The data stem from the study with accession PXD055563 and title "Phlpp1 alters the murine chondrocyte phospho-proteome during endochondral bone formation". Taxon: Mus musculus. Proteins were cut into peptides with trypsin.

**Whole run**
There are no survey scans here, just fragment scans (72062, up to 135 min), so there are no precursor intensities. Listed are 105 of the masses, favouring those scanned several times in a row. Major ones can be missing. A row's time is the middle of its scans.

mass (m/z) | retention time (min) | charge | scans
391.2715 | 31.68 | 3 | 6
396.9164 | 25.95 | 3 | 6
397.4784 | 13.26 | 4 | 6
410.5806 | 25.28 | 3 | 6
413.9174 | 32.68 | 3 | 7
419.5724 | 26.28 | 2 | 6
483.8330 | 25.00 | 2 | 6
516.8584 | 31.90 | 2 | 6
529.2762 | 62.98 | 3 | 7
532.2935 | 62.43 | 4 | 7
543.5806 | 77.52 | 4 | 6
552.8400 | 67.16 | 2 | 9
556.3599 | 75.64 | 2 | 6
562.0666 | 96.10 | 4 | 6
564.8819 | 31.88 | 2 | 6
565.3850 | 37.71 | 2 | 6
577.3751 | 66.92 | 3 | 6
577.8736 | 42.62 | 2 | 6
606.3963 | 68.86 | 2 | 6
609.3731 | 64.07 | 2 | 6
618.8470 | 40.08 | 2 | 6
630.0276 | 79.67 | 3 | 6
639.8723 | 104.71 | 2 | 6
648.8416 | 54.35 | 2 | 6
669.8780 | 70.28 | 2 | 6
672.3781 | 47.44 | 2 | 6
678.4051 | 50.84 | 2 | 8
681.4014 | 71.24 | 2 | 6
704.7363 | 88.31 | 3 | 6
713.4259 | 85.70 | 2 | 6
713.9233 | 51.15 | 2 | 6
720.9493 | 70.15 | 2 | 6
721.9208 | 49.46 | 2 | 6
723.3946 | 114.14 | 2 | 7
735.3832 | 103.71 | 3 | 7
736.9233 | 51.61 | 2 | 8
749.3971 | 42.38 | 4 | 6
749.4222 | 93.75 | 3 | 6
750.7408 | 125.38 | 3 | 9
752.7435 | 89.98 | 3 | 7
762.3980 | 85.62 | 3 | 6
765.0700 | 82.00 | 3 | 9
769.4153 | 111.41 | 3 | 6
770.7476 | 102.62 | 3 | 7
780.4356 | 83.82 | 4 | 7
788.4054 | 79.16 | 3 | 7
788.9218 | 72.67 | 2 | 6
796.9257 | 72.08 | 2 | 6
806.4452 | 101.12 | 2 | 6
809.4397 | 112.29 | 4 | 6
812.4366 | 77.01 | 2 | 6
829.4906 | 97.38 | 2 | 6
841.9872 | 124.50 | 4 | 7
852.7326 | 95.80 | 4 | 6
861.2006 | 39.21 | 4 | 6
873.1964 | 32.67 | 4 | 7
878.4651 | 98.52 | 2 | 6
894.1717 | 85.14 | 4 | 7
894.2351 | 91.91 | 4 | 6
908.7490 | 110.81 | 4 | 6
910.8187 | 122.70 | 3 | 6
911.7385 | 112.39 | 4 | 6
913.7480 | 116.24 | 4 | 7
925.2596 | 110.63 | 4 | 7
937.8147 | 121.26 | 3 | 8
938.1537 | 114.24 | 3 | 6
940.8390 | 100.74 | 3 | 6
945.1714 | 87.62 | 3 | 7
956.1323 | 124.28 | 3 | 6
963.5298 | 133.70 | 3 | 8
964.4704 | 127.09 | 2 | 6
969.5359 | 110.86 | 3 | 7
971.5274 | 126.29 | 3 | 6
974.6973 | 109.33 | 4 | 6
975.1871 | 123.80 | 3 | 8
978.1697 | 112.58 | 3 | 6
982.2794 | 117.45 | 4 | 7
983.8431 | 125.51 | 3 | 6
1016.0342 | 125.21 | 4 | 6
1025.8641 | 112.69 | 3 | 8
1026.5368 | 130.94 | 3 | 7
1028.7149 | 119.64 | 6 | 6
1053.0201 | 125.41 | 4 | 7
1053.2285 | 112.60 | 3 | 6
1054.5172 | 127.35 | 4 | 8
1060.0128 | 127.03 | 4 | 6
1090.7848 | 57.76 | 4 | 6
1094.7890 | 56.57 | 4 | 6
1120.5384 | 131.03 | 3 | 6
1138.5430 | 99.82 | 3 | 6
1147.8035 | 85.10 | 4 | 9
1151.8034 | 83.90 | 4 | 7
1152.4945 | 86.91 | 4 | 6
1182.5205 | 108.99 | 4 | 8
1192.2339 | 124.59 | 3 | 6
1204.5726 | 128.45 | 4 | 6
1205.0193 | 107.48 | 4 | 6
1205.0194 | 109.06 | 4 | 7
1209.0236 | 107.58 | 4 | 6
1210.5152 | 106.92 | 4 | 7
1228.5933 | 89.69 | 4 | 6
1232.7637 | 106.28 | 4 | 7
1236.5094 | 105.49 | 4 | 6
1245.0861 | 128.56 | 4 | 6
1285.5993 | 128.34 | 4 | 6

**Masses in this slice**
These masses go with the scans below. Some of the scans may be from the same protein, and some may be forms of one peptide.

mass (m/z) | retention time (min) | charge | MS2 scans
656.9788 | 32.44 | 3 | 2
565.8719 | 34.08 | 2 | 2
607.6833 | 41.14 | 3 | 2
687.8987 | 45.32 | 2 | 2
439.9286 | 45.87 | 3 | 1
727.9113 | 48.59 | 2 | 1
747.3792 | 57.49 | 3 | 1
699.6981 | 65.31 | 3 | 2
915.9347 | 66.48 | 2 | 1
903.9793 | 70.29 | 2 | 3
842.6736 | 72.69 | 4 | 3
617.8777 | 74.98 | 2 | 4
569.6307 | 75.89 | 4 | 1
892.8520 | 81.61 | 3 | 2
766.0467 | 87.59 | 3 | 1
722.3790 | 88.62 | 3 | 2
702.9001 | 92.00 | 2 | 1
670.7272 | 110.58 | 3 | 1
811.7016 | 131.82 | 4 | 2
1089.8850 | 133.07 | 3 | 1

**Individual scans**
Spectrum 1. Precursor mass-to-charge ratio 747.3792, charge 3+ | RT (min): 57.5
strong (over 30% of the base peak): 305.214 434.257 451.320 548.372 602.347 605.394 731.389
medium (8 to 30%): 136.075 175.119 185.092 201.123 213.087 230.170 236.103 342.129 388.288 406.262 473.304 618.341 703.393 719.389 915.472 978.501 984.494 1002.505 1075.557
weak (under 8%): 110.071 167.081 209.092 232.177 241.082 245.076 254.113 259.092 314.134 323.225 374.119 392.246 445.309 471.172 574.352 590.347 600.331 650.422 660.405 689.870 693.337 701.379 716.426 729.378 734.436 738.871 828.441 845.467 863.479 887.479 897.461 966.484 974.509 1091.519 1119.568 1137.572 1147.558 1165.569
Assignments:
mz,ion
548.372,y_2
731.389,b_4
602.347,b_3
605.394,y_3
451.320,y_1
305.214,cleaved tag
136.075,immonium Y
984.494,b_7-H2O
213.087,internal-PD
978.501,y_6
473.304,b_2
342.129,internal-PDE
703.393,a_4
1075.557,y_7
185.092,internal-PS
1002.505,b_7
915.472,b_6
1137.572,a_8
734.436,y_4
471.172,internal-PDEE
574.352,a_3
863.479,y_5
167.081,internal-PS-H2O
974.509,a_7
897.461,b_6-H2O
1165.569,b_8
1147.558,b_8-H2O
245.076,internal-DE
314.134,internal-EPS
374.119,internal-DEE
241.082,internal-EE-H2O
887.479,a_6
716.426,y_4-H2O
445.309,a_2
828.441,b_5
845.467,y_5-H2O
259.092,internal-EE
Candidate: [+304.2071]-PAEEPSSYPDEEGPK[+304.2071]
Confidence in the match: very strong

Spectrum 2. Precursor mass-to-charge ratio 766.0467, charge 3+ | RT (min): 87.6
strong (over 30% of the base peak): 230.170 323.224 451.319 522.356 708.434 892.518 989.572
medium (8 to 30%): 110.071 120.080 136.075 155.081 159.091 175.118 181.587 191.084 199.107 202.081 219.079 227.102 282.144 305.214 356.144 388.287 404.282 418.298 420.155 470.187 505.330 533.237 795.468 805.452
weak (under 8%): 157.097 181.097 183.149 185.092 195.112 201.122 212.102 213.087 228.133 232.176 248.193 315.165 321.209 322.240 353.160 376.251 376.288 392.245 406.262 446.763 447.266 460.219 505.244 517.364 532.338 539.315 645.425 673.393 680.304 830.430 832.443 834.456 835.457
Assignments:
mz,ion
451.319,y_1
989.572,y_6
522.356,y_2
892.518,y_5
708.434,y_3
305.214,cleaved tag
227.102,internal-PE
219.079,b_2
159.091,immonium W
120.080,immonium F
470.187,internal-PEEN
795.468,y_4
199.107,internal-TP
505.330,y_2-NH3
282.144,internal-PPS
420.155,b_4
191.084,a_2
356.144,internal-PEE
533.237,b_5
202.081,internal-SN
155.081,b_2-CH4SO
228.133,internal-NI
185.092,internal-PS
447.266,y_5 2+ isotope
446.763,y_5 2+
181.097,internal-TP-H2O
505.244,a_5
212.102,internal-NP
157.097,internal-PS-CO
315.165,internal-SNI
680.304,b_6
195.112,internal-PP
Candidate: M[+15.9949]ASNIFGTPEENPPSWAK[+304.2071]
Confidence in the match: very strong

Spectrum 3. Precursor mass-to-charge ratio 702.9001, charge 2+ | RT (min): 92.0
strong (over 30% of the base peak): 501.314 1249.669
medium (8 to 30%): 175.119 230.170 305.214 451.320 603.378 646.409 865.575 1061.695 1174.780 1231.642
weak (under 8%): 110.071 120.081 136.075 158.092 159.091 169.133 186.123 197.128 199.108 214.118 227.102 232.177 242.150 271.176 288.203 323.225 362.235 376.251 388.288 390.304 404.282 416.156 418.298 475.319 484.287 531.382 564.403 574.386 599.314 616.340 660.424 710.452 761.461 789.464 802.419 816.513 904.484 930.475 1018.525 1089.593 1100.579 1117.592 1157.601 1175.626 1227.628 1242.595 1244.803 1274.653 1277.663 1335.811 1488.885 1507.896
Assignments:
mz,ion
501.314,y_4
175.119,y_1
603.378,b_3
305.214,cleaved tag
904.484,b_5
475.319,b_2
1018.525,b_6
484.287,y_4-NH3
362.235,b_1
271.176,y_2-NH3
159.091,immonium W
158.092,y_1-NH3
802.419,y_6
288.203,y_2
616.340,y_5
930.475,y_7
1089.593,a_7
599.314,y_5-NH3
416.156,internal-WDN
1117.592,b_7
Candidate: [+304.2071]-GLQWDNVLR
Confidence in the match: very strong

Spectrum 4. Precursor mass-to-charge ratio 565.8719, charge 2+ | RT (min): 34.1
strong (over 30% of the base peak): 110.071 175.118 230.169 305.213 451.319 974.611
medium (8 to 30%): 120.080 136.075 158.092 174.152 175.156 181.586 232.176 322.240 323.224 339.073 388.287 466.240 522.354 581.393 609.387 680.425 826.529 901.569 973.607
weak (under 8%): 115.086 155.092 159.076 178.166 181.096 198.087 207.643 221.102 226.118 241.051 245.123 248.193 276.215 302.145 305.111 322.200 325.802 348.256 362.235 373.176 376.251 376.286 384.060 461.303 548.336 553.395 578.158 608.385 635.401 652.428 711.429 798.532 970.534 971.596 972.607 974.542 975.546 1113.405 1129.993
Assignments: no assignments
Candidate: unknown

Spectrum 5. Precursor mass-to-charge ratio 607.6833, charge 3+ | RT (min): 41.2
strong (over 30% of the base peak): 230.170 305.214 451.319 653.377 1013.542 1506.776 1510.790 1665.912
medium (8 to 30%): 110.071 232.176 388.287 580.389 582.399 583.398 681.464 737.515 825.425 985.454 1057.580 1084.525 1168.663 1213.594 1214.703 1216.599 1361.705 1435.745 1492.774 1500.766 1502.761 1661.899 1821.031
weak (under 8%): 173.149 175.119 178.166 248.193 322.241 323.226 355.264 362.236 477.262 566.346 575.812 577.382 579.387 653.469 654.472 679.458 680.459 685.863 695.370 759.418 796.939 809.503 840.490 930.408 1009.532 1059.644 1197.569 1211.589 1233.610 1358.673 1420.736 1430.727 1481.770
Assignments:
mz,ion
451.319,y_1
305.214,cleaved tag
653.377,y_3
985.454,y_6
737.515,b_1
1084.525,y_7
825.425,y_5
1821.031,precursor
1168.663,b_5
566.346,y_2
685.863,b_7 2+
Candidate: [+304.2071]-K[+304.2071]VC[+57.0215]GDSDK[+304.2071]
Confidence in the match: very strong

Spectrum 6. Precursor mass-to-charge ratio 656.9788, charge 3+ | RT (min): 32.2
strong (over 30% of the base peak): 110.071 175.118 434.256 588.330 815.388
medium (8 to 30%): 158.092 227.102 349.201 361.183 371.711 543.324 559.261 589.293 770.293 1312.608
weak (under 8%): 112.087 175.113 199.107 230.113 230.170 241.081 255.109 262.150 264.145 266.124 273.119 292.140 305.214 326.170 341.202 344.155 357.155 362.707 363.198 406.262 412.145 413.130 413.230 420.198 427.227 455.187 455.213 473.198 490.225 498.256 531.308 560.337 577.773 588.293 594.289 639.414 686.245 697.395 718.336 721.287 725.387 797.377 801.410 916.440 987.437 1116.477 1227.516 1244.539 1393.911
Assignments:
mz,ion
815.388,y_7
588.330,b_3
110.071,immonium H
434.256,b_1
175.118,y_1
227.102,internal-PE
589.293,y_5
158.092,y_1-NH3
361.183,y_3
1116.477,y_10
326.170,internal-PEV
305.214,cleaved tag
531.308,b_2
725.387,b_4
266.124,internal-HQ
406.262,a_1
363.198,b_4 2+
490.225,y_4
718.336,y_6
199.107,internal-PE-CO
292.140,internal-PGH
697.395,a_4
112.087,immonium R-NH3
420.198,internal-PGHQ
1244.539,y_11
273.119,y_2-NH3
987.437,y_9
560.337,a_3
455.213,internal-PEVE
797.377,y_7-H2O
427.227,b_5 2+
344.155,y_3-NH3
1227.516,y_11-NH3
577.773,b_8 2+
473.198,y_4-NH3
Candidate: [+304.2071]-EPGHQEGDPEVEADR
Confidence in the match: very strong

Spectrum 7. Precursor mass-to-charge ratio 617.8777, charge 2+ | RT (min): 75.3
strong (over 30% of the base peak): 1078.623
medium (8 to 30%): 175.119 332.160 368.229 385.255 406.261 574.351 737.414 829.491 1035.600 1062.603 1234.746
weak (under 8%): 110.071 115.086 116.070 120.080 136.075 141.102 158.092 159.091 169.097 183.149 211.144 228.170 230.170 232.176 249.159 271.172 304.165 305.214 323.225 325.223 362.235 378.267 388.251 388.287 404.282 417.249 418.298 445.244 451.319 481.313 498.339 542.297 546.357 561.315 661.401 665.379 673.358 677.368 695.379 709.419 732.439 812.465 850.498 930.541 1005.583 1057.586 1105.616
Assignments:
mz,ion
332.160,internal-PAY
829.491,y_7
175.119,y_1
368.229,y_3-NH3
406.261,b_1
1234.746,precursor
737.414,b_4
385.255,y_3
574.351,b_3
136.075,immonium Y
305.214,cleaved tag
709.419,a_4
850.498,b_5
445.244,internal-PAYI
378.267,a_1
498.339,y_4
158.092,y_1-NH3
481.313,y_4-NH3
661.401,y_5
546.357,a_3
812.465,y_7-NH3
732.439,y_6
542.297,internal-PAYIP
Candidate: [+304.2071]-TPAYIPIR
Confidence in the match: very strong

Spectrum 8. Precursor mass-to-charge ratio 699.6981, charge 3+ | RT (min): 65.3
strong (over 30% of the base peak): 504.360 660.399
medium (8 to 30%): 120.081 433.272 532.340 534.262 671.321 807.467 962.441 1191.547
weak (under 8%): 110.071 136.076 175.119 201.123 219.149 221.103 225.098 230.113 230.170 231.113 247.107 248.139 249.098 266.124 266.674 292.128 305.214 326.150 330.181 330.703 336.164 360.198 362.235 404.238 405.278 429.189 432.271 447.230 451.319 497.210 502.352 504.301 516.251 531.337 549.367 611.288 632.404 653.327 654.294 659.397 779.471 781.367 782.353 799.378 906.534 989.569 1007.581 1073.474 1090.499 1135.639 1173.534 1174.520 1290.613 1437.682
Assignments:
mz,ion
660.399,b_4
532.340,b_3
433.272,b_2
120.081,immonium F
807.467,b_5
1191.547,y_10
671.321,y_6
534.262,y_5
962.441,y_8
799.378,y_7
1090.499,y_9
110.071,immonium H
175.119,y_1
1290.613,y_11
447.230,y_4
779.471,a_5
230.113,internal-TQ
136.076,immonium Y
1073.474,y_9-NH3
906.534,b_6
632.404,a_4
305.214,cleaved tag
782.353,y_7-NH3
362.235,b_1
1437.682,y_12
405.278,a_2
360.198,y_3
1174.520,y_10-NH3
201.123,internal-VT
336.164,y_6 2+
1007.581,b_7
654.294,y_6-NH3
516.251,y_5-H2O
1135.639,b_8
1173.534,y_10-H2O
225.098,internal-HS
989.569,b_7-H2O
781.367,y_7-H2O
429.189,internal-YQH
266.124,internal-QH
292.128,internal-QY
Candidate: [+304.2071]-GAVQFVTQYQHSSGQR
Confidence in the match: very strong

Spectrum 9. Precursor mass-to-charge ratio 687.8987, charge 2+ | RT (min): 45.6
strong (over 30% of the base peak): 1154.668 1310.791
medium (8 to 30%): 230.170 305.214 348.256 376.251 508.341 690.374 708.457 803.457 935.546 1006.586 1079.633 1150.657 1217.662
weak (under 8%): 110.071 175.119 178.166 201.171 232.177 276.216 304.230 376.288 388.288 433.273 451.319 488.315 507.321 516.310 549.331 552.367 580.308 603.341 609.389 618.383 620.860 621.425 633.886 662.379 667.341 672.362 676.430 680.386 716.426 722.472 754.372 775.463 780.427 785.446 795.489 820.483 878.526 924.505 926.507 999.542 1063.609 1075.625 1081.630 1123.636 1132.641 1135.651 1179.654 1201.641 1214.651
Assignments:
mz,ion
708.457,y_4
305.214,cleaved tag
508.341,y_2
803.457,b_6-CH4SO
376.251,b_1
348.256,a_1
935.546,y_7-CH4SO
690.374,b_5-CH4SO
795.489,y_5
621.425,y_3
433.273,b_2
516.310,b_3-CH4SO
603.341,b_4-CH4SO
754.372,b_5
878.526,y_6-CH4SO
924.505,y_6-H2O
580.308,b_3
667.341,b_4
999.542,y_7
Candidate: [+304.2071]-AGM[+15.9949]SSLK[+304.2071]G
Confidence in the match: very strong

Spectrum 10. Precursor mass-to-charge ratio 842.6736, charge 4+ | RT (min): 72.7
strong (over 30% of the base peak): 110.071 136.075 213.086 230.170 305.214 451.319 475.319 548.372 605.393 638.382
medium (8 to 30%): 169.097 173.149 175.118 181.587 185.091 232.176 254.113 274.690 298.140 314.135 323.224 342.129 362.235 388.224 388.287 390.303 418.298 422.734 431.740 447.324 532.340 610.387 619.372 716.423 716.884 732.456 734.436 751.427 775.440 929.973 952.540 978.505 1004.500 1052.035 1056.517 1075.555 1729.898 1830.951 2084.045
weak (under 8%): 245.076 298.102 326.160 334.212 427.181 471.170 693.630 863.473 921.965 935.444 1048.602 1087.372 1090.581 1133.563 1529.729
Against scan 1, this peptide measures about 1127.55 Da heavier. Shared peaks include scan 1's y_1, y_2, y_3, y_4, y_5, y_6 and y_7. Shifted by that mass: that scan's b_3 to 1729.898 (b_12 here).
Assignments:
mz,ion
451.319,y_1
136.075,immonium Y
638.382,b_3
605.393,y_3
213.086,internal-PD
548.372,y_2
305.214,cleaved tag
110.071,immonium H
475.319,b_2
185.091,internal-PS
342.129,internal-PDE
362.235,b_1
274.690,y_2 2+
929.973,b_13 2+
447.324,a_2
1729.898,b_12
1056.517,b_16-H2O 2+
734.436,y_4
1075.555,y_7
298.140,internal-PAE
388.224,b_4 2+
610.387,a_3
716.423,y_4-H2O
431.740,b_5 2+
422.734,b_5-H2O 2+
716.884,b_9 2+
169.097,internal-PA
775.440,b_4
314.135,internal-EPS
978.505,y_6
471.170,internal-PDEE
1090.581,b_7
863.473,y_5
427.181,internal-PAEE
245.076,internal-DE
Candidate: [+304.2071]-GLYHSVEWRPAEEPSSYPDEEGPK[+304.2071]
Confidence in the match: very strong

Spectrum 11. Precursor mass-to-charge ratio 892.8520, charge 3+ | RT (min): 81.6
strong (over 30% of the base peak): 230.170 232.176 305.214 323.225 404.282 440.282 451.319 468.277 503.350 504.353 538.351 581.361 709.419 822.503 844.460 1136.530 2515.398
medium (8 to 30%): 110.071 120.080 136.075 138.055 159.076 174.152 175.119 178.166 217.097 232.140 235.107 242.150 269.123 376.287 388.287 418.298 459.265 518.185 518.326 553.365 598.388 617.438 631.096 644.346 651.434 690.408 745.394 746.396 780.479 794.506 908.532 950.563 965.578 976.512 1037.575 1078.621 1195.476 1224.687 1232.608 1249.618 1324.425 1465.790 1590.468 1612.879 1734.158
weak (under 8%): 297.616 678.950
Assignments:
mz,ion
468.277,b_1
709.419,b_3
451.319,y_1
305.214,cleaved tag
440.282,a_1
581.361,b_2
822.503,b_4
538.351,y_2
950.563,b_5
651.434,y_3
136.075,immonium Y
1078.621,b_6
908.532,y_5
1037.575,y_6
780.479,y_4
794.506,a_4
553.365,a_2
690.408,internal-QEK[+304.2071]
Candidate: [+304.2071]-YLQLQQEK[+304.2071]EQELSK[+304.2071]
Confidence in the match: very strong

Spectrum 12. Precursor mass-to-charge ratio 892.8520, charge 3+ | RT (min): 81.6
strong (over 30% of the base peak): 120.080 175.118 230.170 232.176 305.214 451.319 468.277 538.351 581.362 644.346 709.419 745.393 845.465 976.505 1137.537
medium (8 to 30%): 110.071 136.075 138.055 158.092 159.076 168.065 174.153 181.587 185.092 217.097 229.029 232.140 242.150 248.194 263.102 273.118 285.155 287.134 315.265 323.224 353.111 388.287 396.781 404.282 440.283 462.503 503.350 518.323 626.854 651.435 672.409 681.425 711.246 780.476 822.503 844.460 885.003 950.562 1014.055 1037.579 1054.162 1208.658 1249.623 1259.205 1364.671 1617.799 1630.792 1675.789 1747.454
Same precursor as scan 11 and at about the same time. Shared peaks include that scan's b_3, b_4, b_5, y_1, y_2, y_3, y_4 and y_6.
Assignments:
mz,ion
468.277,b_1
709.419,b_3
305.214,cleaved tag
451.319,y_1
581.362,b_2
538.351,y_2
440.283,a_1
136.075,immonium Y
651.435,y_3
822.503,b_4
780.476,y_4
950.562,b_5
681.425,a_3
885.003,b_9 2+
1037.579,y_6
Candidate: [+304.2071]-YLQLQQEK[+304.2071]EQELSK[+304.2071]
Confidence in the match: very strong

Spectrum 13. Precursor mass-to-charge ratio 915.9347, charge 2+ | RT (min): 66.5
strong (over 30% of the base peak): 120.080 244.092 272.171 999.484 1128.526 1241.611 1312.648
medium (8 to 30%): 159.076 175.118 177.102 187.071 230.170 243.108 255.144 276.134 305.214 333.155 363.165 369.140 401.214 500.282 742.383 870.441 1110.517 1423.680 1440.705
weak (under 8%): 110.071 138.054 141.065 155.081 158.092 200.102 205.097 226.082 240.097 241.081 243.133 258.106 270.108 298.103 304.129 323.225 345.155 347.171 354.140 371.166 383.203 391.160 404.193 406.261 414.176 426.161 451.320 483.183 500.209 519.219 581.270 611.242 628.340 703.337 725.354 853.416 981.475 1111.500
Assignments:
mz,ion
272.171,y_2
120.080,immonium F
1312.648,y_11
1128.526,y_9
1241.611,y_10
244.092,b_3
999.484,y_8
175.118,y_1
870.441,y_7
187.071,b_2
177.102,internal-GF-CO
255.144,y_2-NH3
276.134,internal-FQ
742.383,y_6
159.076,a_2
1440.705,y_12
363.165,a_4
401.214,y_3
333.155,internal-GFQ
243.108,internal-QN
1423.680,y_12-NH3
500.282,y_4
1110.517,y_9-H2O
205.097,internal-GF
1111.500,y_9-NH3
391.160,b_4
981.475,y_8-H2O
725.354,y_6-NH3
371.166,internal-QNQ
404.193,internal-AGFQ
258.106,internal-EQ
853.416,y_7-NH3
226.082,b_3-H2O
158.092,y_1-NH3
628.340,y_5
347.171,internal-FQA
200.102,internal-QA
383.203,y_3-H2O
243.133,internal-LE
519.219,b_5
240.097,internal-EQ-H2O
703.337,b_7
500.209,internal-EQNQ
Candidate: DAGFQALEEQNQVEPR
Confidence in the match: very strong

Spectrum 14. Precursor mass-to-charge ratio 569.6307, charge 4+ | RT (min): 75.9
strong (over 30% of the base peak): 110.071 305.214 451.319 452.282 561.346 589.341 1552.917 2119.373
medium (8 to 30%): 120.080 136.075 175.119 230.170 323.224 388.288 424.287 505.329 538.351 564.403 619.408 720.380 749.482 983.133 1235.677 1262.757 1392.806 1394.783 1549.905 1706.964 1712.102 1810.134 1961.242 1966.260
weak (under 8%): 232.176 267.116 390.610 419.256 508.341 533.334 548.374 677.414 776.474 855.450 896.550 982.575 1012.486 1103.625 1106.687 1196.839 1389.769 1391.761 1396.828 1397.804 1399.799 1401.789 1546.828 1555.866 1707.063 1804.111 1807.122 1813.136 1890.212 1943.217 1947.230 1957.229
Assignments:
mz,ion
451.319,y_1
305.214,cleaved tag
564.403,y_2
749.482,y_4
1712.102,b_7
120.080,immonium F
1106.687,y_7
896.550,y_5
390.610,b_2 3+
Candidate: [+304.2071]-K[+304.2071]K[+304.2071]PLFGQLK[+304.2071]
Confidence in the match: strong

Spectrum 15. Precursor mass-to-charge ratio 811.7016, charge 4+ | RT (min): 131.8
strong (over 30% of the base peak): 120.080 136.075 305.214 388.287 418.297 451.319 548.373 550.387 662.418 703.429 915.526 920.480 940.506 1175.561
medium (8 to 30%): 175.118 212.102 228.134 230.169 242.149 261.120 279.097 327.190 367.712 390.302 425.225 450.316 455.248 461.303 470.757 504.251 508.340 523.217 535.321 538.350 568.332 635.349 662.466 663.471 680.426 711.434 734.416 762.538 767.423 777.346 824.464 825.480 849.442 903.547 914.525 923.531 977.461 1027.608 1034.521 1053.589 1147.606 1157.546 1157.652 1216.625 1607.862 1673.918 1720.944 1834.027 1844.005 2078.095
Assignments:
mz,ion
940.506,b_5
1175.561,y_11
418.297,b_1
662.418,b_3
305.214,cleaved tag
120.080,immonium F
136.075,immonium Y
1053.589,b_6
1607.862,y_12
523.217,internal-PFYD
1720.944,y_13
504.251,y_4
390.302,a_1
1157.546,y_11-H2O
175.118,y_1
2078.095,y_16
977.461,y_9
825.480,b_4
777.346,y_7
1834.027,y_14
Candidate: [+304.2071]-LPFYDLLDELIK[+304.2071]PTSLASDNSQR
Confidence in the match: very strong
Apparently also in the isolation window: [+304.2071]-GC[+57.0215]IVDANLSVLNLVIVK[+304.2071] (3+, m/z 812.49): y_1 451.319, y_2 550.387, b_3 635.349, y_3 663.471, b_4 734.416, y_4 762.538, b_5 849.442, b_6 920.480, b_7 1034.521, b_8 1147.606, b_13 1673.918

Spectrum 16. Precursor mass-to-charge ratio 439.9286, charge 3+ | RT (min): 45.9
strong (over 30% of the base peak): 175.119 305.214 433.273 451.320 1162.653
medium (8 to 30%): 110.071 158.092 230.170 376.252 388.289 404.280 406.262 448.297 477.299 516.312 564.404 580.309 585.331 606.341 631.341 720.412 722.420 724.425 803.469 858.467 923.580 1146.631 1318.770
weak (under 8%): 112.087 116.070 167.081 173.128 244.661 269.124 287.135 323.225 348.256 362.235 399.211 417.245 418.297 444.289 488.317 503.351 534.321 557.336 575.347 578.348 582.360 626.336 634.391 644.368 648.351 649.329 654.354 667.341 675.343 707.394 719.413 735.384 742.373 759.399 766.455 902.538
Relative to scan 9, the neutral mass is about 57.02 Da lighter. Shared peaks include that scan's b_1, b_2, b_3 and b_4. Shifted by that mass: that scan's y_2 to 451.320 (y_1 here), y_3 to 564.404 (y_2 here).
Assignments:
mz,ion
451.320,y_1
433.273,b_2
305.214,cleaved tag
516.312,b_3-CH4SO
376.252,b_1
564.404,y_2
580.309,b_3
649.329,b_4-H2O
348.256,a_1
667.341,b_4
Candidate: [+304.2071]-AGM[+15.9949]SSLK[+304.2071]
Confidence in the match: very strong

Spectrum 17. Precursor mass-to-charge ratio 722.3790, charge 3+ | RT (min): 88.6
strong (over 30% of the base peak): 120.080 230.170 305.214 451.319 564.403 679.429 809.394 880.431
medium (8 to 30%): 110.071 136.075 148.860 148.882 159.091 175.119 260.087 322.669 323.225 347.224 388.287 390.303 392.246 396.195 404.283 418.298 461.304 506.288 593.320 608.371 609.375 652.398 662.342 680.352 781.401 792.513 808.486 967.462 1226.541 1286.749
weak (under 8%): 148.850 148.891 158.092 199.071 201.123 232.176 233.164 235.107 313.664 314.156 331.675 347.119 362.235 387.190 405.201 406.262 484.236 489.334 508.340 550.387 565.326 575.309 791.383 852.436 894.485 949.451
Assignments:
mz,ion
451.319,y_1
809.394,b_5
679.429,y_3
880.431,b_6
120.080,immonium F
564.403,y_2
305.214,cleaved tag
1226.541,b_10
593.320,b_3
680.352,b_4
662.342,b_4-H2O
506.288,b_2
781.401,a_5
967.462,b_7
792.513,y_4
260.087,internal-SGD
392.246,b_1
791.383,b_5-H2O
949.451,b_7-H2O
852.436,a_6
575.309,b_3-H2O
347.119,internal-SSGD
565.326,a_3
Candidate: [+304.2071]-SNSSEASSGDFLDLK[+304.2071]
Confidence in the match: very strong

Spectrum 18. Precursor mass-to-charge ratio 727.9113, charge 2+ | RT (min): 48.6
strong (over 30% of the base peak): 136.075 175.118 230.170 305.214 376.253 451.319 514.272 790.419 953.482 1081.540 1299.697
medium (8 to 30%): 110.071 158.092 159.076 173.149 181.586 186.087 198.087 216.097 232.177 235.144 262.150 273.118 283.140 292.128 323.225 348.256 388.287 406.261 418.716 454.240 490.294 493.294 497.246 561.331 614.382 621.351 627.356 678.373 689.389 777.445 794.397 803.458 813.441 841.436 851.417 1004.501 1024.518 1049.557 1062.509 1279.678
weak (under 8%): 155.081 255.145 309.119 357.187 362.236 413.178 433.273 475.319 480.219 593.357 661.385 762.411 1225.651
Assignments:
mz,ion
451.319,y_1
305.214,cleaved tag
136.075,immonium Y
406.261,b_1
841.436,b_5
614.382,y_2
813.441,a_5
678.373,b_4
621.351,b_3
1004.501,b_6
1049.557,y_6
273.118,internal-SQG
777.445,y_3
493.294,b_2
593.357,a_3
Candidate: [+304.2071]-TSQGYYK[+304.2071]
Confidence in the match: very strong

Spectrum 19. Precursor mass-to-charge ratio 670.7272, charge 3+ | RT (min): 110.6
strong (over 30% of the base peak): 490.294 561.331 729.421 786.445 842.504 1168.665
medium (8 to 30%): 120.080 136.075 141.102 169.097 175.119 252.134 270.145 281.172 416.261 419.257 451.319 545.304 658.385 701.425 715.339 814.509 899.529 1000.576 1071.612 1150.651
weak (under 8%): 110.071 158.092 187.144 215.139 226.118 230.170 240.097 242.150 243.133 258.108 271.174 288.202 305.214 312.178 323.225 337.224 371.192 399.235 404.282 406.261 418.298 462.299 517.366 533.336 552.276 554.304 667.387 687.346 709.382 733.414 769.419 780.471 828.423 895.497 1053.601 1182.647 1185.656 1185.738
Assignments:
mz,ion
561.331,b_3
729.421,b_5
786.445,y_7
1168.665,y_11
842.504,b_6
490.294,b_2
658.385,b_4
1000.576,y_9
252.134,internal-PAT-H2O
899.529,y_8
169.097,internal-AP
1071.612,y_10
270.145,internal-PAT
175.119,y_1
141.102,internal-AP-CO
701.425,a_5
419.257,b_1
1150.651,y_11-H2O
545.304,y_4
814.509,a_6
416.261,y_3
305.214,cleaved tag
533.336,a_3
242.150,internal-QL
462.299,a_2
187.144,internal-TL-CO
371.192,internal-LEQ
158.092,y_1-NH3
288.202,y_2
769.419,y_7-NH3
1053.601,y_10-H2O
271.174,y_2-NH3
243.133,internal-LE
240.097,internal-EQ-H2O
258.108,internal-EQ
215.139,internal-TL
399.235,y_3-NH3
Candidate: [+304.2071]-NAAPALPATLGALEQLR
Confidence in the match: very strong

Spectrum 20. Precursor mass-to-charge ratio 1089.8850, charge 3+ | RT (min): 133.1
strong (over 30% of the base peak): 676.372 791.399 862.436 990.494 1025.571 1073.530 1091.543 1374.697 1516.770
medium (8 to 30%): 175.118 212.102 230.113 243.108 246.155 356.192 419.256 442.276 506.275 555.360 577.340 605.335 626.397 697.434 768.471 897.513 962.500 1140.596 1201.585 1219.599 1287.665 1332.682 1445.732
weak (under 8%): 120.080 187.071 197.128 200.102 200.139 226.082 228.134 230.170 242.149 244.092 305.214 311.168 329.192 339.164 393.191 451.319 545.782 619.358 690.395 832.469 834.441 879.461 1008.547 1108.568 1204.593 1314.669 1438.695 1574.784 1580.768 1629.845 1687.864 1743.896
Assignments:
mz,ion
791.399,b_4
862.436,b_5
990.494,b_6
676.372,b_3
1516.770,y_15-CH4SO
1025.571,y_10-CH4SO
1091.543,b_7
1374.697,y_13-CH4SO
1073.530,b_7-H2O
1219.599,b_8
1445.732,y_14-CH4SO
605.335,b_2
419.256,b_1
1201.585,b_8-H2O
1287.665,y_12-CH4SO
768.471,y_8-CH4SO
1140.596,y_11-CH4SO
1332.682,b_9
442.276,y_4-CH4SO
175.118,y_1
697.434,y_7-CH4SO
230.113,internal-QT
626.397,y_6-CH4SO
212.102,internal-QT-H2O
243.108,internal-QN
506.275,y_4
356.192,internal-IQN
555.360,y_5-CH4SO
962.500,a_6
577.340,a_2
246.155,y_2
897.513,y_9-CH4SO
242.149,internal-QI
120.080,immonium F
1743.896,y_17-CH4SO
305.214,cleaved tag
329.192,y_3-CH4SO
1580.768,y_15
1574.784,b_11
1438.695,y_13
690.395,y_6
1314.669,b_9-H2O
834.441,a_5
619.358,y_5
393.191,y_3
228.134,internal-NI
200.102,internal-AQ
1204.593,y_11
1629.845,y_16-CH4SO
832.469,y_8
200.139,internal-NI-CO
187.071,internal-AD
1687.864,b_12
244.092,internal-DQ
Candidate: [+304.2071]-NWADAQTQIQNIAASFDQEAAAILM[+15.9949]AR
Confidence in the match: very strong

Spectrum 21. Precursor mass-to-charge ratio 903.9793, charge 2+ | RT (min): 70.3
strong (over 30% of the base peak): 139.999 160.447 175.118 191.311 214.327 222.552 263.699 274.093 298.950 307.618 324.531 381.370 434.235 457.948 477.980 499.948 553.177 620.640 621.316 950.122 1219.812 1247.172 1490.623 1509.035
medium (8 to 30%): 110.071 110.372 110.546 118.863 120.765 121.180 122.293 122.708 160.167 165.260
Assignments:
mz,ion
434.235,y_4
621.316,b_3
175.118,y_1
Candidate: [+304.2071]-NSDVLQSPLDSTAR
Confidence in the match: weak

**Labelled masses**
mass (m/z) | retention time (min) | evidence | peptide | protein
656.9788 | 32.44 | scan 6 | [+304.2071]-EPGHQEGDPEVEADR | Golim4
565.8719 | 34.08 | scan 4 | not assigned | -
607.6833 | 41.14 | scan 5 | [+304.2071]-K[+304.2071]VC[+57.0215]GDSDK[+304.2071] | Cct6a
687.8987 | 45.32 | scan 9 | [+304.2071]-AGM[+15.9949]SSLK[+304.2071]G | Cct6a
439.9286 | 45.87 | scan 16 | [+304.2071]-AGM[+15.9949]SSLK[+304.2071] | Cct6a
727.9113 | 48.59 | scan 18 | [+304.2071]-TSQGYYK[+304.2071] | Colgalt1
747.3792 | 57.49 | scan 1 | [+304.2071]-PAEEPSSYPDEEGPK[+304.2071] | Colgalt1
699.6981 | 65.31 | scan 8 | [+304.2071]-GAVQFVTQYQHSSGQR | Sec23a
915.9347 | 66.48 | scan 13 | DAGFQALEEQNQVEPR | Golim4
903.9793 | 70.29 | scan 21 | [+304.2071]-NSDVLQSPLDSTAR (uncertain) | Colgalt1, if the peptide is right
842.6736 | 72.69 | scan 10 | [+304.2071]-GLYHSVEWRPAEEPSSYPDEEGPK[+304.2071] | Colgalt1
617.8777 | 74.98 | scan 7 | [+304.2071]-TPAYIPIR | Colgalt1
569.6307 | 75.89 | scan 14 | [+304.2071]-K[+304.2071]K[+304.2071]PLFGQLK[+304.2071] | Mtmr12
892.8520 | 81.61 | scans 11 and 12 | [+304.2071]-YLQLQQEK[+304.2071]EQELSK[+304.2071] | Golim4
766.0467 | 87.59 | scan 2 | M[+15.9949]ASNIFGTPEENPPSWAK[+304.2071] | Jpt1
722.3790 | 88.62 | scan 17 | [+304.2071]-SNSSEASSGDFLDLK[+304.2071] | Jpt1
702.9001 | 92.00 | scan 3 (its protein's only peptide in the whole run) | [+304.2071]-GLQWDNVLR | Galk2 (rests on one peptide)
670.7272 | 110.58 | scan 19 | [+304.2071]-NAAPALPATLGALEQLR | Colgalt1
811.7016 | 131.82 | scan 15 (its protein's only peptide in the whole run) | [+304.2071]-LPFYDLLDELIK[+304.2071]PTSLASDNSQR | Pias1 (rests on one peptide)
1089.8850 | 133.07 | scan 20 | [+304.2071]-NWADAQTQIQNIAASFDQEAAAILM[+15.9949]AR | Sec23a

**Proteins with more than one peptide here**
- Scans 1, 7, 10, 18 and 19: 5 peptides of Procollagen galactosyltransferase 1 (Colgalt1, Q8K297). These scans cover residues 57-73, 105-128, 201-207 and 209-216 of its 617 residues. Scan 21 may belong here too.
- Scans 2 and 17: 2 peptides of Jupiter microtubule associated homolog 1 (Jpt1, P97825). These scans cover residues 47-64 and 85-99 of its 154 residues.
- Scans 5, 9 and 16: 3 peptides of T-complex protein 1 subunit zeta (Cct6a, P80317). These scans cover residues 280-287 and 524-531 of its 531 residues.
- Scans 6, 11, 12 and 13: 3 peptides of Golgi integral membrane protein 4 (Golim4, Q8BXA1). These scans cover residues 157-170, 277-292 and 491-505 of its 655 residues.
- Scans 8 and 20: 2 peptides of Protein transport protein Sec23A (Sec23a, Q01405). These scans cover residues 477-492 and 502-528 of its 765 residues.